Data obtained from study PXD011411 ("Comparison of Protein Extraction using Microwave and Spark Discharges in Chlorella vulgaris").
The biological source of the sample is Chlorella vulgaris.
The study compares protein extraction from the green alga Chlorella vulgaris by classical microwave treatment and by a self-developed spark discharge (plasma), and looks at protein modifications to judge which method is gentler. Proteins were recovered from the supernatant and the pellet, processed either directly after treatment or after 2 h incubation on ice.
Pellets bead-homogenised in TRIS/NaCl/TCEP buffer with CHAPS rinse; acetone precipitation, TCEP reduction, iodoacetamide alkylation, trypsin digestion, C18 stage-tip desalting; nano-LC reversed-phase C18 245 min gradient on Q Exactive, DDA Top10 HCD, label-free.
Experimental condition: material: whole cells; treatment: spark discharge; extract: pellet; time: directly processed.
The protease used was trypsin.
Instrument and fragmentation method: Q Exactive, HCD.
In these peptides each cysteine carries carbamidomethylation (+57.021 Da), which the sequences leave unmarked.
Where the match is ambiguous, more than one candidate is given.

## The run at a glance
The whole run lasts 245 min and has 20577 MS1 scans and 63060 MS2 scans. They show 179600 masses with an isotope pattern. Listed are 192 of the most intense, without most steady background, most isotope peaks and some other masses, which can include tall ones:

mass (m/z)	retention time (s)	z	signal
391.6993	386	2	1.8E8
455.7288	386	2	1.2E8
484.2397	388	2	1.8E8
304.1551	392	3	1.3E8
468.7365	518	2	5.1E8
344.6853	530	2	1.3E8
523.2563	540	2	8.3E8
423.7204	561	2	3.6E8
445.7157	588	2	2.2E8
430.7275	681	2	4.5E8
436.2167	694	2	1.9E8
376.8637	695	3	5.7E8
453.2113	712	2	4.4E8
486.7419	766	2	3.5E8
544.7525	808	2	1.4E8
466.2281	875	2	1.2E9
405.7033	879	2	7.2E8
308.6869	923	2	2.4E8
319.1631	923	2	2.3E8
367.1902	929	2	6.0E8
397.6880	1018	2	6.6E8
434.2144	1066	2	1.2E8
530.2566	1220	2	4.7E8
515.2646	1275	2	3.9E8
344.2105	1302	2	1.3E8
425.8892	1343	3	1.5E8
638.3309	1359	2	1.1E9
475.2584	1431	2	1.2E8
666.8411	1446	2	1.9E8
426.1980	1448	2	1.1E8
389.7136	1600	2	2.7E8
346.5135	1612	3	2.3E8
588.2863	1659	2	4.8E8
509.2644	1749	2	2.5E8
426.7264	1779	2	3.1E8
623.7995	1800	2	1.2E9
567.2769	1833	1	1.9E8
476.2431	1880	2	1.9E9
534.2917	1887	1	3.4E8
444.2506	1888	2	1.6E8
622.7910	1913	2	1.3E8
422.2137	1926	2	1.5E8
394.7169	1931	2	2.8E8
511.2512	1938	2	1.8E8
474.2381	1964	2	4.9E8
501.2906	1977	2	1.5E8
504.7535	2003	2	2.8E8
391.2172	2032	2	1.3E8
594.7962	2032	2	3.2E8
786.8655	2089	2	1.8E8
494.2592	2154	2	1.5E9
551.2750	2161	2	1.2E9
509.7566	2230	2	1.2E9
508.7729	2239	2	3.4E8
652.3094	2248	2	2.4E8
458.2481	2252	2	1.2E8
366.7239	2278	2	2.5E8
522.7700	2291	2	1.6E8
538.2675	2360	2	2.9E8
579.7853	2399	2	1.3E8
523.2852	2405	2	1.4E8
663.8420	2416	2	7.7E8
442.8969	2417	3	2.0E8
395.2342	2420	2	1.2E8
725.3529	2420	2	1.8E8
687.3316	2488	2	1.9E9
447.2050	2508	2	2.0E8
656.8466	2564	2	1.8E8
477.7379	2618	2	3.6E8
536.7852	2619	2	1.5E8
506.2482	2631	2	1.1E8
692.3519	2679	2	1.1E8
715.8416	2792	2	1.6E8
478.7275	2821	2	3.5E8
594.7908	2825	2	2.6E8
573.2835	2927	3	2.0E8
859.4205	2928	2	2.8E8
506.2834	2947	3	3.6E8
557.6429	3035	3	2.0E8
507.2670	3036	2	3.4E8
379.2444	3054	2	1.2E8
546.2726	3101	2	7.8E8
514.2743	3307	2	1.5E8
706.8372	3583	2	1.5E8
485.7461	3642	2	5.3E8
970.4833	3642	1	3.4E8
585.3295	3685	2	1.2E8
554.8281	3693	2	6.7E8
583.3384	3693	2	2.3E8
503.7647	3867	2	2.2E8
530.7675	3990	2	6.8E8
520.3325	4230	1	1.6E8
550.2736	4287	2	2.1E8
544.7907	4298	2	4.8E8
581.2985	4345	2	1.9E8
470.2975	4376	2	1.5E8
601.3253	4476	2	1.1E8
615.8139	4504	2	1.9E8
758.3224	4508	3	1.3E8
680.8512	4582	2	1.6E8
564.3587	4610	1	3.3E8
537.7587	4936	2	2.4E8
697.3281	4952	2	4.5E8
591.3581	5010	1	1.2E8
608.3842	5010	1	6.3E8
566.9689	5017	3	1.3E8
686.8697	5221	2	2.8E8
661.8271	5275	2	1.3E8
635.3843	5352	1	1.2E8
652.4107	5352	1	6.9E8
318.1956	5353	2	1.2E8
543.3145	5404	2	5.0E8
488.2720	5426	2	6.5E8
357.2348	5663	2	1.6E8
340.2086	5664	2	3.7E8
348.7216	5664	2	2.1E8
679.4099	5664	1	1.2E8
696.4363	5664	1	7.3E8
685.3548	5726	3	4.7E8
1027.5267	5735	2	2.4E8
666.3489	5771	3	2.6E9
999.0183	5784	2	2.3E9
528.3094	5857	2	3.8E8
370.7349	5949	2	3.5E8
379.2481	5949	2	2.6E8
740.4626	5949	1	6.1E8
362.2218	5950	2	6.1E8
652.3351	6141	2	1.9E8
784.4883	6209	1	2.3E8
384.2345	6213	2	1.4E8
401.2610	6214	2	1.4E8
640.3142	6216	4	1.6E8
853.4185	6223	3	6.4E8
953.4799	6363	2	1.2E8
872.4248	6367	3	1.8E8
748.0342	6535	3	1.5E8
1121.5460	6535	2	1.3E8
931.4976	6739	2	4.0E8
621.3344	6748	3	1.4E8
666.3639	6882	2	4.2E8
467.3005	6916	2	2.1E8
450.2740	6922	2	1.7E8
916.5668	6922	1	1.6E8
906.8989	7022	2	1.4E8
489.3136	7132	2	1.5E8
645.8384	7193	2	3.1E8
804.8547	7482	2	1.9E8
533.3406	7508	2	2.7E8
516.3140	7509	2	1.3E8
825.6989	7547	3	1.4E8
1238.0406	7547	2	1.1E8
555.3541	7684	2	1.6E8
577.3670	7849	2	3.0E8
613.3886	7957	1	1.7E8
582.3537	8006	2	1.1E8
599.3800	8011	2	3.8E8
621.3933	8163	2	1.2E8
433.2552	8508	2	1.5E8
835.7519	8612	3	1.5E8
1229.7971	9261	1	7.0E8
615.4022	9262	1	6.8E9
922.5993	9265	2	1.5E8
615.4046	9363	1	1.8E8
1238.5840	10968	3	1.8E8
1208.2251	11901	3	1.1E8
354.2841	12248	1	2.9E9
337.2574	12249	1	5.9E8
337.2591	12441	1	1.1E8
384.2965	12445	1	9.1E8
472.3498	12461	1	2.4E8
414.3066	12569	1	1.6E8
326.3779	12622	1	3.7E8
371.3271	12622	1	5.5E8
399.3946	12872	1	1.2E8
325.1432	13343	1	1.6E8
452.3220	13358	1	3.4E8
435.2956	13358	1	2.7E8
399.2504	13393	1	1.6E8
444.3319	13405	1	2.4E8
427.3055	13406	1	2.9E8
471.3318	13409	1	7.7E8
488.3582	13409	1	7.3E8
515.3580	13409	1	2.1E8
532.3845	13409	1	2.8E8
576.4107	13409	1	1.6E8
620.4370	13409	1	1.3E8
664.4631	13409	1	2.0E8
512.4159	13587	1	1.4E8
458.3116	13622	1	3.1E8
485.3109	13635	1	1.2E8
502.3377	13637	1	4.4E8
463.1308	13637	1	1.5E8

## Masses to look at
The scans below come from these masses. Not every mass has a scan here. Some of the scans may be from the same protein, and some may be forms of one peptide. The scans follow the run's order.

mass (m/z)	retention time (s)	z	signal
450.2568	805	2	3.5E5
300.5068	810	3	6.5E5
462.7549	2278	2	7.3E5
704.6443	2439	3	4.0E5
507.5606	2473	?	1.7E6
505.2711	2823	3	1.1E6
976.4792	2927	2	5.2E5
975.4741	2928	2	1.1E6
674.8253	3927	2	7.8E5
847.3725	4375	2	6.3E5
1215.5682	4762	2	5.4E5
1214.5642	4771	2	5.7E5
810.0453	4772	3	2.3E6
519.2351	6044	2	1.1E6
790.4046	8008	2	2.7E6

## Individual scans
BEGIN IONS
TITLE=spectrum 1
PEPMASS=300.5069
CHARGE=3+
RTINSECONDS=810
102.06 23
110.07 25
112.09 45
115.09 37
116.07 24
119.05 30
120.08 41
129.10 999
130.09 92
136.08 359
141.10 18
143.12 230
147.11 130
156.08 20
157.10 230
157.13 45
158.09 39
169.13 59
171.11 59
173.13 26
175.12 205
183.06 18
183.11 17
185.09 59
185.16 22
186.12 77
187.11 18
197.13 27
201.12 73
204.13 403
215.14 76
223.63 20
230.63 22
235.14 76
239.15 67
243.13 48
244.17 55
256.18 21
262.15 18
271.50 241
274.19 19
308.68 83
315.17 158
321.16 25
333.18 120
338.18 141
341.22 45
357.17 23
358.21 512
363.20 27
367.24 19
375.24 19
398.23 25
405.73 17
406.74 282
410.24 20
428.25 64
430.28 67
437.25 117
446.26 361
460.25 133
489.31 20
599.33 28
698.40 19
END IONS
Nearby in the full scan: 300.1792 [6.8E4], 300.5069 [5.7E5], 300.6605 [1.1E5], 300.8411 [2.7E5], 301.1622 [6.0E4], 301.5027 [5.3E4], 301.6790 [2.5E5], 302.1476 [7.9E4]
Likeliest peptide: SPVRPTSR
Probability: 0.99
Ion assignments: 112.09 (immonium R-NH3); 157.10 (a_2); 158.09 (y_1-NH3); 175.12 (y_1); 185.09 (b_2); 230.63 (y_4++); 262.15 (y_2); 271.50 (y_7+++); 308.68 (y_5++); 358.21 (y_6++); 363.20 (y_3); 398.23 (y_7-NH3++); 406.74 (y_7++); 460.25 (y_4); 599.33 (y_5-NH3); 698.40 (y_6-NH3)

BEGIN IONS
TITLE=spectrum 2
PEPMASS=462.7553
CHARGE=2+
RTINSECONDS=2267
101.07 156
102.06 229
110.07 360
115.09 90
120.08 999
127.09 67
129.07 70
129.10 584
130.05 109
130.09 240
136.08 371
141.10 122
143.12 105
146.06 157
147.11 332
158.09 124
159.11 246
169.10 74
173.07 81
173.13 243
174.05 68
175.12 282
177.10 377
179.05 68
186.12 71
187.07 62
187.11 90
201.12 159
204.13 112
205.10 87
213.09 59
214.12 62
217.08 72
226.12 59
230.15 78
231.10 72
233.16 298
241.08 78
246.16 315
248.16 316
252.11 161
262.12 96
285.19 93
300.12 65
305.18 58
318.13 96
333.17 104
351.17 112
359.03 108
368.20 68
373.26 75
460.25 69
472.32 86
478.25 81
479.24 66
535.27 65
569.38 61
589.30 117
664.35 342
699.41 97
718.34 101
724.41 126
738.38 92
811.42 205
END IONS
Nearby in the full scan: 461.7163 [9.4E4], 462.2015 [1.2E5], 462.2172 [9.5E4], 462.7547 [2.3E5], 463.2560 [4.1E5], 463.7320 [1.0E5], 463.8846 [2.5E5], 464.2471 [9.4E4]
Likeliest peptide: IFSETVTK
Probability: 0.98
Ion assignments: 102.06 (immonium E); 120.08 (immonium F); 129.10 (y_1-H2O); 130.09 (y_1-NH3); 147.11 (y_1); 230.15 (y_2-H2O); 233.16 (a_2); 248.16 (y_2); 300.12 (SET-H2O internal); 318.13 (SET internal); 664.35 (y_6); 811.42 (y_7)

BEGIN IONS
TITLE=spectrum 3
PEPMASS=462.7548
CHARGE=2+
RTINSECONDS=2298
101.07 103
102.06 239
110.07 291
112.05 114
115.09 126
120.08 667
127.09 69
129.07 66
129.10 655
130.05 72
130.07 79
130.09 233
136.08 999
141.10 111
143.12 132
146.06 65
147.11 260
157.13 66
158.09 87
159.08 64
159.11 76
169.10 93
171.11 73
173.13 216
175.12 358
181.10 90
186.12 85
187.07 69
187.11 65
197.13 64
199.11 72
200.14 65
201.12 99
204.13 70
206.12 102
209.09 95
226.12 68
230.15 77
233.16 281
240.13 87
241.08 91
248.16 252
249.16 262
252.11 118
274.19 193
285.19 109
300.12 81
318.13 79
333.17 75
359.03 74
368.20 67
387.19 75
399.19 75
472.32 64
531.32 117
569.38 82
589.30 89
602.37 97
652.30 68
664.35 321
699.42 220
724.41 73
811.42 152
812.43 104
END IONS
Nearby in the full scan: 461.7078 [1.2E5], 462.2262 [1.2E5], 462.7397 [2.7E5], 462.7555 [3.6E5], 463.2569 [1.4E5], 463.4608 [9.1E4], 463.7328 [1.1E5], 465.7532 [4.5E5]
The same precursor as scan 2. Shared peaks include scan 2's y_1, y_2, y_6 and y_7.
Likeliest peptide: IFSETVTK
Probability: 0.95
Ion assignments: 102.06 (immonium E); 120.08 (immonium F); 129.10 (y_1-H2O); 130.09 (y_1-NH3); 147.11 (y_1); 230.15 (y_2-H2O); 233.16 (a_2); 248.16 (y_2); 300.12 (SET-H2O internal); 318.13 (SET internal); 664.35 (y_6); 811.42 (y_7)

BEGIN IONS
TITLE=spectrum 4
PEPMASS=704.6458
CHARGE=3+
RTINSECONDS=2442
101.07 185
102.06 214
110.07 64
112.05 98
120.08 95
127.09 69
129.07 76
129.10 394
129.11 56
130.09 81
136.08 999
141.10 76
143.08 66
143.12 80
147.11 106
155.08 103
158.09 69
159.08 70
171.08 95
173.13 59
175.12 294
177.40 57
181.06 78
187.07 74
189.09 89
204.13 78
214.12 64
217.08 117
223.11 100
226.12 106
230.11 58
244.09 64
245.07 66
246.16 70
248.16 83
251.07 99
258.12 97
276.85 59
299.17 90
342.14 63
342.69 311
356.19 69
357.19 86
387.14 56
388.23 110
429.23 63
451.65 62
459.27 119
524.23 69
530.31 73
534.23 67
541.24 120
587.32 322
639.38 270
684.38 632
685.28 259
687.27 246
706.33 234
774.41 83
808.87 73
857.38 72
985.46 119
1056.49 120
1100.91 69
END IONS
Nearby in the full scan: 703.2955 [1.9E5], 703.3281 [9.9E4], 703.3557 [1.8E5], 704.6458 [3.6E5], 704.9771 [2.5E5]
Likeliest peptide: ESYDTSEDKAGDEPGAAAAAR picked at isotope +1
Probability: 0.99
Ion assignments: 101.07 (AG-CO internal); 102.06 (a_1); 127.09 (PG-CO internal); 129.07 (AG internal); 136.08 (immonium Y); 143.08 (AA internal); 155.08 (PG internal); 158.09 (y_1-NH3); 175.12 (y_1); 189.09 (a_2); 214.12 (AAA internal); 217.08 (b_2); 226.12 (PGA internal); 244.09 (AGD internal); 245.07 (ED internal); 246.16 (y_2); 342.69 (y_8++); 388.23 (y_4); 459.27 (y_5); 530.31 (y_6); 587.32 (y_7); 684.38 (y_8); 706.33 (y_15-NH3++); 808.87 (y_17++); 857.38 (y_18-H2O++); 985.46 (y_11); 1056.49 (y_12)

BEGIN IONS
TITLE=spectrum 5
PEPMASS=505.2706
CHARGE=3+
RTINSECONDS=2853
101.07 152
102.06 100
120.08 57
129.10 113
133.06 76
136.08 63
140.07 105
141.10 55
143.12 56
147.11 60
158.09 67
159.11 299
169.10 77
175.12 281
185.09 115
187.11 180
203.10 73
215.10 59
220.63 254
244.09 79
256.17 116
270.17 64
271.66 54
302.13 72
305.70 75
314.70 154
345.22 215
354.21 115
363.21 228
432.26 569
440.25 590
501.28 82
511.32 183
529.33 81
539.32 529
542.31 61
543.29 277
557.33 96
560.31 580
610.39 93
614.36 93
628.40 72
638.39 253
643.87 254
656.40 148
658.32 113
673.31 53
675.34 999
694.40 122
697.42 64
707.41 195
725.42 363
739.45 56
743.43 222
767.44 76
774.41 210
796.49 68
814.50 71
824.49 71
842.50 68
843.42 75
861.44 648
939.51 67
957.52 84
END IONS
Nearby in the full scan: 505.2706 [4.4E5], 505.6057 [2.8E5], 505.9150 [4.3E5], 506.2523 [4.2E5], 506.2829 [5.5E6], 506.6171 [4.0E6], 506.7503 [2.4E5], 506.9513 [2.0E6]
Likeliest peptide: TPNLLVSDNWQVK
Probability: 0.35
Other contenders: KATEENVQLGPATR - 0.20
More than one sequence is compatible with the scan.
Ion assignments (best match): 101.07 (immonium Q); 129.10 (y_1-H2O); 147.11 (y_1); 302.13 (VSD internal); 511.32 (a_5); 539.32 (b_5); 542.31 (y_4-H2O); 543.29 (y_4-NH3); 560.31 (y_4); 610.39 (a_6); 638.39 (b_6); 697.42 (a_7); 707.41 (b_7-H2O); 725.42 (b_7)

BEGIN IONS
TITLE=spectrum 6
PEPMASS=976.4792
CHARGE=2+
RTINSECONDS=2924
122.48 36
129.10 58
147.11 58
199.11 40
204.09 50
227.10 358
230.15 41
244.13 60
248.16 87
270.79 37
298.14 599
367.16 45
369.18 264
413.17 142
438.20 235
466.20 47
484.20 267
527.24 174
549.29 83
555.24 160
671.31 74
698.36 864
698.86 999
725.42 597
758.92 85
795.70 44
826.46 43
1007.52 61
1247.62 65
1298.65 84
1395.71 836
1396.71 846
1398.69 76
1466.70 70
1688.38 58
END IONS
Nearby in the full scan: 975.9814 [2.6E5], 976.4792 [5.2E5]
Likeliest peptide: DAPEAAPPSSSNTPPPSVTK picked at isotope +2
Probability: 0.90
Ion assignments: 129.10 (y_1-H2O); 147.11 (y_1); 199.11 (TP internal); 227.10 (PE internal); 230.15 (y_2-H2O); 248.16 (y_2); 298.14 (APE internal); 369.18 (APEA internal); 413.17 (b_4); 466.20 (b_5-H2O); 484.20 (b_5); 527.24 (a_6); 555.24 (b_6); 698.36 (y_14++); 698.86 (y_14++ M+1); 725.42 (y_7); 826.46 (y_8); 1298.65 (y_13); 1395.71 (y_14); 1396.71 (y_14 M+1)

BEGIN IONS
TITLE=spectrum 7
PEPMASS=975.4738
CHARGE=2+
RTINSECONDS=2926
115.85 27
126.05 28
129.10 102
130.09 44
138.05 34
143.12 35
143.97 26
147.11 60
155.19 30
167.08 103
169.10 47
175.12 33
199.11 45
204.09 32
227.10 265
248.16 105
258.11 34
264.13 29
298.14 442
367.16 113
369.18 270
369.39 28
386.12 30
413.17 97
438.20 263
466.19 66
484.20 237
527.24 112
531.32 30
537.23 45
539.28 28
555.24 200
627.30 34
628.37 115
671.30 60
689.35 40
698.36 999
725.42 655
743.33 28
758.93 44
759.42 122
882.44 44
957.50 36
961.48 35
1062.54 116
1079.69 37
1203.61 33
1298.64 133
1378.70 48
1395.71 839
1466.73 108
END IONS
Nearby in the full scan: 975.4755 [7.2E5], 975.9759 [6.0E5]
Likeliest peptide: DAPEAAPPSSSNTPPPSVTK
Probability: 0.99
Ion assignments: 129.10 (y_1-H2O); 130.09 (y_1-NH3); 147.11 (y_1); 169.10 (AP internal); 199.11 (TP internal); 227.10 (PE internal); 248.16 (y_2); 298.14 (APE internal); 369.18 (APEA internal); 413.17 (b_4); 466.19 (b_5-H2O); 484.20 (b_5); 527.24 (a_6); 531.32 (y_5); 537.23 (b_6-H2O); 555.24 (b_6); 628.37 (y_6); 689.35 (y_14-H2O++); 698.36 (y_14++); 725.42 (y_7); 882.44 (y_18++); 1395.71 (y_14)

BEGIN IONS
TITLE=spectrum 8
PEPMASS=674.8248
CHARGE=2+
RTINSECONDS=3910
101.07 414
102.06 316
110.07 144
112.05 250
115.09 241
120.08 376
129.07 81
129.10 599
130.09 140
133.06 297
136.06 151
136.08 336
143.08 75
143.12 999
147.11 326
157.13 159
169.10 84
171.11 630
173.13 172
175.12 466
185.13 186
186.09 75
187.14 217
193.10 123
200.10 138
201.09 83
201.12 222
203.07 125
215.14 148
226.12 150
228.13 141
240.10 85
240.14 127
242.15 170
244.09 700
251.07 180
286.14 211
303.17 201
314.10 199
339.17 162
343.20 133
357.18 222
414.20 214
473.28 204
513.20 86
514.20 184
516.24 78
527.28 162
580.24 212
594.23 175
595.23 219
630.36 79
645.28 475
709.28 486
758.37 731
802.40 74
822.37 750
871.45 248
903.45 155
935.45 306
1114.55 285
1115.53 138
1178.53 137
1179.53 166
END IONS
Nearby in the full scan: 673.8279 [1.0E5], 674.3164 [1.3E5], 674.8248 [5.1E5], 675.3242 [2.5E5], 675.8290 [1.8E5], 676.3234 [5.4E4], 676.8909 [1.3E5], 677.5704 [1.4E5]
Likeliest peptide: AVDQLIEEEM(+15.99)R
Probability: 0.99
Ion assignments: 101.07 (immonium Q); 102.06 (immonium E); 143.12 (a_2); 171.11 (b_2); 175.12 (y_1); 286.14 (b_3); 357.18 (DQL internal); 414.20 (b_4); 516.24 (y_4-CH4SO); 527.28 (b_5); 580.24 (y_4); 645.28 (y_5-CH4SO); 709.28 (y_5); 758.37 (y_6-CH4SO); 822.37 (y_6); 871.45 (y_7-CH4SO); 935.45 (y_7); 1114.55 (y_9-CH4SO); 1178.53 (y_9); 1179.53 (y_9 M+1)

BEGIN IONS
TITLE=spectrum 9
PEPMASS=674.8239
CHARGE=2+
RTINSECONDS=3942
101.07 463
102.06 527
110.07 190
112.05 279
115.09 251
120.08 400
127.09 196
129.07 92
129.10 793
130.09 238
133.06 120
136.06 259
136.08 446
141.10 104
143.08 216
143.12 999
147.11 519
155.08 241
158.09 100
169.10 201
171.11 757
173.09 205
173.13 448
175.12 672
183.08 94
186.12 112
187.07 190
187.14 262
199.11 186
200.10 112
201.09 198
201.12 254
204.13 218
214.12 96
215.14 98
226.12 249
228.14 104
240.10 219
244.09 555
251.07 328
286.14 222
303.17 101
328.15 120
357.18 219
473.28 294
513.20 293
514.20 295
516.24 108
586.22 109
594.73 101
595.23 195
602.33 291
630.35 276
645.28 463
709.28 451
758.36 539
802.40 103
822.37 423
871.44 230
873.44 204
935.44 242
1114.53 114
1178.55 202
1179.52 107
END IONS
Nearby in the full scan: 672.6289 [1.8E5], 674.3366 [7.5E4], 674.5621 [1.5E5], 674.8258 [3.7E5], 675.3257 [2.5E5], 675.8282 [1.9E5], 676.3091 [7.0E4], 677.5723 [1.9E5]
The same precursor as scan 8. The peaks in common include scan 8's b_2, b_3, y_1, y_5, y_6, y_7 and y_9.
Likeliest peptide: AVDQLIEEEM(+15.99)R
Probability: 0.99
Ion assignments: 101.07 (immonium Q); 102.06 (immonium E); 143.12 (a_2); 158.09 (y_1-NH3); 171.11 (b_2); 175.12 (y_1); 286.14 (b_3); 357.18 (DQL internal); 516.24 (y_4-CH4SO); 645.28 (y_5-CH4SO); 709.28 (y_5); 758.36 (y_6-CH4SO); 822.37 (y_6); 935.44 (y_7); 1178.55 (y_9)

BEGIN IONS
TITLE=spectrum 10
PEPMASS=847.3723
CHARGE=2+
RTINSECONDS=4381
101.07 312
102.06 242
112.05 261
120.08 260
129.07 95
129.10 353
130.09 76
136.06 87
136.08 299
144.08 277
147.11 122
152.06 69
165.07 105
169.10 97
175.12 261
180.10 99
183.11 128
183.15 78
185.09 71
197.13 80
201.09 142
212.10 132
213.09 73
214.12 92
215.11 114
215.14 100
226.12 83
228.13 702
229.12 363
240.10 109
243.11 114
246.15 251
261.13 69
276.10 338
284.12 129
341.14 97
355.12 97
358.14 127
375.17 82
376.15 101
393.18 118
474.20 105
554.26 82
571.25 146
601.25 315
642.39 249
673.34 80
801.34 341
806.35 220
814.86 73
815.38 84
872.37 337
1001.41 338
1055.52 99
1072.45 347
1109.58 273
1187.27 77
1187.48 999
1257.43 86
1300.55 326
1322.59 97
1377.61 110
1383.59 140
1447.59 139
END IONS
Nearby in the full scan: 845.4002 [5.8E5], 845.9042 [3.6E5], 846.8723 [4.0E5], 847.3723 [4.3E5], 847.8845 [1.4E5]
Likeliest peptide: REEADAEAEADLM(+15.99)QV picked at isotope +1
Probability: 0.99
Ion assignments: 101.07 (immonium Q); 102.06 (immonium E); 228.13 (y_2-H2O); 229.12 (y_2-NH3); 246.15 (y_2); 375.17 (y_3-H2O); 376.15 (y_3-NH3); 393.18 (y_3); 601.25 (b_5); 801.34 (b_7); 872.37 (b_8); 1001.41 (b_9); 1072.45 (b_10); 1187.48 (b_11); 1300.55 (b_12); 1447.59 (b_13)

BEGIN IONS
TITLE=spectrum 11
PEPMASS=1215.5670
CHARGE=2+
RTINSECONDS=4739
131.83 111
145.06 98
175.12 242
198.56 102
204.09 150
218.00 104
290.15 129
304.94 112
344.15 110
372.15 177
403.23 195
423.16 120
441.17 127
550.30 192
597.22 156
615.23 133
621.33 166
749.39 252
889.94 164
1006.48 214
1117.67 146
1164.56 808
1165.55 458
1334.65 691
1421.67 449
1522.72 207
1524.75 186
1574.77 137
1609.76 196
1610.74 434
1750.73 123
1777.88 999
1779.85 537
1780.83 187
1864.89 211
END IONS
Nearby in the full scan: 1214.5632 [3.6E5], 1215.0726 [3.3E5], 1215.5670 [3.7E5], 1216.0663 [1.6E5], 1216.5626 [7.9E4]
Likeliest peptide: SGSSASSSPASTSGLSAEQQAFLDR picked at isotope +2
Probability: 0.99
Ion assignments: 145.06 (b_2); 175.12 (y_1); 290.15 (y_2); 372.15 (b_5-H2O); 403.23 (y_3); 550.30 (y_4); 621.33 (y_5); 749.39 (y_6); 1006.48 (y_8); 1164.56 (y_10); 1334.65 (y_12); 1421.67 (y_13); 1522.72 (y_14); 1609.76 (y_15); 1777.88 (y_17); 1864.89 (y_18)

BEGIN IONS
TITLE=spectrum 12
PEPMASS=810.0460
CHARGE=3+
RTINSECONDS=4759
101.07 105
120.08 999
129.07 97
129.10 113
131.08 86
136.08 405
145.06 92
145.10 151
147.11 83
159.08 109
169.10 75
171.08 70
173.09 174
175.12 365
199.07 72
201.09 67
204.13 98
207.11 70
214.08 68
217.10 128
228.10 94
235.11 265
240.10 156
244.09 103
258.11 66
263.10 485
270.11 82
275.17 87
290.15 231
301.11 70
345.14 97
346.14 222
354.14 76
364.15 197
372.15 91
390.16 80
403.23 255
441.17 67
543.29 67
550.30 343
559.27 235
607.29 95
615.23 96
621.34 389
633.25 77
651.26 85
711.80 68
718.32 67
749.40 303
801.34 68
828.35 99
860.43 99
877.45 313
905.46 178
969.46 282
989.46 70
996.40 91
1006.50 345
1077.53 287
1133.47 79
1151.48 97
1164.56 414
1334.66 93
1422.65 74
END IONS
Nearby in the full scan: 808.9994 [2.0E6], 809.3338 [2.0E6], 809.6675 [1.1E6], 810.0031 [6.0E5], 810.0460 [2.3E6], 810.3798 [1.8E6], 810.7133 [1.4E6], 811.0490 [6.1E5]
Likeliest peptide: SGSSASSSPASTSGLSAEQQAFLDR
Probability: 0.99
Ion assignments: 101.07 (immonium Q); 120.08 (immonium F); 131.08 (SA-CO internal); 145.06 (b_2); 159.08 (SA internal); 169.10 (PA internal); 173.09 (AE-CO internal); 175.12 (y_1); 201.09 (AE internal); 214.08 (b_3-H2O); 240.10 (EQ-H2O internal); 258.11 (EQ internal); 290.15 (y_2); 301.11 (b_4-H2O); 372.15 (b_5-H2O); 390.16 (b_5); 403.23 (y_3); 550.30 (y_4); 621.34 (y_5); 633.25 (b_8-H2O); 651.26 (b_8); 749.40 (y_6); 801.34 (b_10-H2O); 860.43 (y_7-NH3); 877.45 (y_7); 989.46 (y_8-NH3); 1006.50 (y_8); 1077.53 (y_9); 1133.47 (b_14-H2O); 1151.48 (b_14); 1164.56 (y_10); 1334.66 (y_12)

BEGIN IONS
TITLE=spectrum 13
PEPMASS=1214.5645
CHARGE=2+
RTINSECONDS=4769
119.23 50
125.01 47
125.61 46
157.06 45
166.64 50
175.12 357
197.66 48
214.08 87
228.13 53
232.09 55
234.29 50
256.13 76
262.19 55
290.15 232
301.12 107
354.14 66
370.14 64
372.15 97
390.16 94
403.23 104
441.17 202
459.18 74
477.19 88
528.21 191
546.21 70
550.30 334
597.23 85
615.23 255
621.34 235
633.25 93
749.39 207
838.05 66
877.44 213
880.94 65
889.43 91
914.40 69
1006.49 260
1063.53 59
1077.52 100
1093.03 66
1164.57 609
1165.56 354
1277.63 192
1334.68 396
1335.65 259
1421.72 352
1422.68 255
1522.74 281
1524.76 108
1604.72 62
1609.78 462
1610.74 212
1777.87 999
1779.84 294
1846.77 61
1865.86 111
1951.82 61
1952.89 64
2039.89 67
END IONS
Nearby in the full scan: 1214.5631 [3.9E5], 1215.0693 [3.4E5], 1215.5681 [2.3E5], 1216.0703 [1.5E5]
The same neutral mass as scan 12, in a different charge state and at about the same time. The peaks in common include that scan's y_4, y_5, y_6, y_7, y_8, y_9, y_10 and y_12.
Likeliest peptide: SGSSASSSPASTSGLSAEQQAFLDR
Probability: 0.99
Ion assignments: 175.12 (y_1); 214.08 (b_3-H2O); 232.09 (b_3); 256.13 (SPA internal); 290.15 (y_2); 301.12 (b_4-H2O); 372.15 (b_5-H2O); 390.16 (b_5); 403.23 (y_3); 459.18 (b_6-H2O); 477.19 (b_6); 546.21 (b_7-H2O); 550.30 (y_4); 621.34 (y_5); 633.25 (b_8-H2O); 749.39 (y_6); 877.44 (y_7); 880.94 (y_17-NH3++); 889.43 (y_17++); 1006.49 (y_8); 1077.52 (y_9); 1164.57 (y_10); 1277.63 (y_11); 1334.68 (y_12); 1421.72 (y_13); 1522.74 (y_14); 1609.78 (y_15); 1777.87 (y_17)

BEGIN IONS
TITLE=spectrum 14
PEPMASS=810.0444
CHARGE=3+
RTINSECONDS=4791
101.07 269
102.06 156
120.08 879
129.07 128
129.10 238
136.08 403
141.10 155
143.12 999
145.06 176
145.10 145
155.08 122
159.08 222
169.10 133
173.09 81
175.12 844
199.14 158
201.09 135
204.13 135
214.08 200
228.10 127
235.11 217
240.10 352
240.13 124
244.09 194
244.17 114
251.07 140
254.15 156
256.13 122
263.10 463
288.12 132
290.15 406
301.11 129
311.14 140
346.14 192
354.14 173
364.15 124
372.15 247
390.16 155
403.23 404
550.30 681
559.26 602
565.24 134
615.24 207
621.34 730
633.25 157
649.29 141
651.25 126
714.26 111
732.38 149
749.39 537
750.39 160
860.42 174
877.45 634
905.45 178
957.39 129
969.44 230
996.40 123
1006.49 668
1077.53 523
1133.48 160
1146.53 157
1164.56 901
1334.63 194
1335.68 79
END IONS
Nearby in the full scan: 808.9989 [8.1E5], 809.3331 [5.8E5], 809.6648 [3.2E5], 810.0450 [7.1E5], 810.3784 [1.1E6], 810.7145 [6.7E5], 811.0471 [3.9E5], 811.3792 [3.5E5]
The same neutral mass as scan 13, in a different charge state and at about the same time. Shared peaks include scan 13's y_3, y_4, y_5, y_6, y_7, y_8, y_9 and y_10.
Likeliest peptide: SGSSASSSPASTSGLSAEQQAFLDR
Probability: 0.99
Ion assignments: 101.07 (immonium Q); 102.06 (immonium E); 120.08 (immonium F); 141.10 (PA-CO internal); 145.06 (b_2); 159.08 (SA internal); 169.10 (PA internal); 173.09 (AE-CO internal); 175.12 (y_1); 201.09 (AE internal); 214.08 (b_3-H2O); 256.13 (SPA internal); 288.12 (SAE internal); 290.15 (y_2); 301.11 (b_4-H2O); 372.15 (b_5-H2O); 390.16 (b_5); 403.23 (y_3); 550.30 (y_4); 621.34 (y_5); 633.25 (b_8-H2O); 651.25 (b_8); 749.39 (y_6); 860.42 (y_7-NH3); 877.45 (y_7); 1006.49 (y_8); 1077.53 (y_9); 1133.48 (b_14-H2O); 1164.56 (y_10)

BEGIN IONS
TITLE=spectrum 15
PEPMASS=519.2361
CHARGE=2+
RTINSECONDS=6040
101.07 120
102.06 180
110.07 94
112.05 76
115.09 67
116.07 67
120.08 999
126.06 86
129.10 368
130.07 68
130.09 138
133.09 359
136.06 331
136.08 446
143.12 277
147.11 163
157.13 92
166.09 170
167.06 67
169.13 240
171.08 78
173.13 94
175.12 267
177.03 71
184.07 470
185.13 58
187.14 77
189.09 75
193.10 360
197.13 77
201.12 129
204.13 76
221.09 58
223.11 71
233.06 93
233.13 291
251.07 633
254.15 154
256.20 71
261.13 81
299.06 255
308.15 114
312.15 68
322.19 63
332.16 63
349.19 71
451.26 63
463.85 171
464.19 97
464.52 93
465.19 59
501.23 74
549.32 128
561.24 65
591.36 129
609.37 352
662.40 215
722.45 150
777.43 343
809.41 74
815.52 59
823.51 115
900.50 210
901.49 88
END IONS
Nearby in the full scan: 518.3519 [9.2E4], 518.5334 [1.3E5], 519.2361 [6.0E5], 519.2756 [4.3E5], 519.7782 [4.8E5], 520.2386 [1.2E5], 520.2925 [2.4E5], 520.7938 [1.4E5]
Likeliest peptide: no confident match

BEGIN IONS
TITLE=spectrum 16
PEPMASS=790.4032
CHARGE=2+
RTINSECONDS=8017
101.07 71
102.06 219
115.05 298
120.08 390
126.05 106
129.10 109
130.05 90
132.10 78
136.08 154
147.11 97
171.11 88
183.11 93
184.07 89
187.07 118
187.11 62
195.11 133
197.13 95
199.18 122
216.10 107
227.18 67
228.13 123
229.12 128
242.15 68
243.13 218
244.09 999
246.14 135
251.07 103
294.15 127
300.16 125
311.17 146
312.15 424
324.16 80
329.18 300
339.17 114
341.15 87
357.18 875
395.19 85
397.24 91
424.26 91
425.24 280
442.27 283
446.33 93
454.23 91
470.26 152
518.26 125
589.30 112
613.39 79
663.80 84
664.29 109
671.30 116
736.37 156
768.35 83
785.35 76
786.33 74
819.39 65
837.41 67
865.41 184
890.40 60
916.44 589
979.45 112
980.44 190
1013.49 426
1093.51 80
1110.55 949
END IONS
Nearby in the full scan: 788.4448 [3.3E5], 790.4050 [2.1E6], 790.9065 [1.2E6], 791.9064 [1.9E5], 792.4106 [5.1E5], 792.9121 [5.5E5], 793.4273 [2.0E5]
Likeliest peptide: GGELLPPPPEAFENL
Probability: 0.99
Ion assignments: 102.06 (immonium E); 115.05 (b_2); 120.08 (immonium F); 132.10 (y_1); 187.07 (GE internal); 195.11 (PP internal); 199.18 (LL-CO internal); 216.10 (a_3); 227.18 (LL internal); 228.13 (y_2-H2O); 229.12 (y_2-NH3); 243.13 (EL internal); 244.09 (b_3); 246.14 (y_2); 300.16 (GEL internal); 324.16 (PPE internal); 329.18 (a_4); 339.17 (b_4-H2O); 357.18 (b_4); 395.19 (PPEA internal); 442.27 (a_5); 470.26 (b_5); 518.26 (PPPPE internal); 589.30 (PPPPEA internal); 819.39 (y_7); 916.44 (y_8); 1013.49 (y_9); 1093.51 (y_10-NH3); 1110.55 (y_10)

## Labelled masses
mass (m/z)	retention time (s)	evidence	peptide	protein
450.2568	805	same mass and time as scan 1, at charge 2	SPVRPTSR	Uncharacterized protein (A0A9D4YTE1)
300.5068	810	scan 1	SPVRPTSR	Uncharacterized protein (A0A9D4YTE1)
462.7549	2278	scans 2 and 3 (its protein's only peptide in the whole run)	IFSETVTK	Thioredoxin reductase (A0A9D4YV07) (rests on one peptide)
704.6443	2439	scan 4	ESYDTSEDKAGDEPGAAAAAR picked at isotope +1	Protein kinase domain-containing protein (A0A9D4YYX3)
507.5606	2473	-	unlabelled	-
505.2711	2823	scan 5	TPNLLVSDNWQVK (only a guess)	Protein kinase domain-containing protein (A0A9D4YYX3), if the peptide is right
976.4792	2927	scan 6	DAPEAAPPSSSNTPPPSVTK picked at isotope +2	Uncharacterized protein (A0A9D4Z1B7)
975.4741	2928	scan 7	DAPEAAPPSSSNTPPPSVTK	Uncharacterized protein (A0A9D4Z1B7)
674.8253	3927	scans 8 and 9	AVDQLIEEEM(+15.99)R	Pre-mRNA-splicing factor SPF27 (A0A9D4YVM9)
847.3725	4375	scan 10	REEADAEAEADLM(+15.99)QV picked at isotope +1	Pre-mRNA-splicing factor SPF27 (A0A9D4YVM9)
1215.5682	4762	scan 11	SGSSASSSPASTSGLSAEQQAFLDR picked at isotope +2	Uncharacterized protein (A0A9D4YTE1)
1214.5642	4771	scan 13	SGSSASSSPASTSGLSAEQQAFLDR	Uncharacterized protein (A0A9D4YTE1)
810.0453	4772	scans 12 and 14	SGSSASSSPASTSGLSAEQQAFLDR	Uncharacterized protein (A0A9D4YTE1)
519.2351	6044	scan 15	unlabelled	-
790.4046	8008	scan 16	GGELLPPPPEAFENL	Uncharacterized protein (A0A9D4Z1B7)

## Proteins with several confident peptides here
- Scans 1, 11, 12, 13 and 14: 2 peptides of Uncharacterized protein (D9Q98_008923, A0A9D4YTE1). These scans cover residues 319-326 and 358-382 of its 388 residues.
- Scans 6, 7 and 16: 2 peptides of Uncharacterized protein (D9Q98_005859, A0A9D4Z1B7). These scans cover residues 35-54 and 92-106 of its 106 residues.
- Scans 8, 9 and 10: 2 peptides of Pre-mRNA-splicing factor SPF27 (D9Q98_007476, A0A9D4YVM9). These scans cover residues 39-49 and 238-252 of its 252 residues.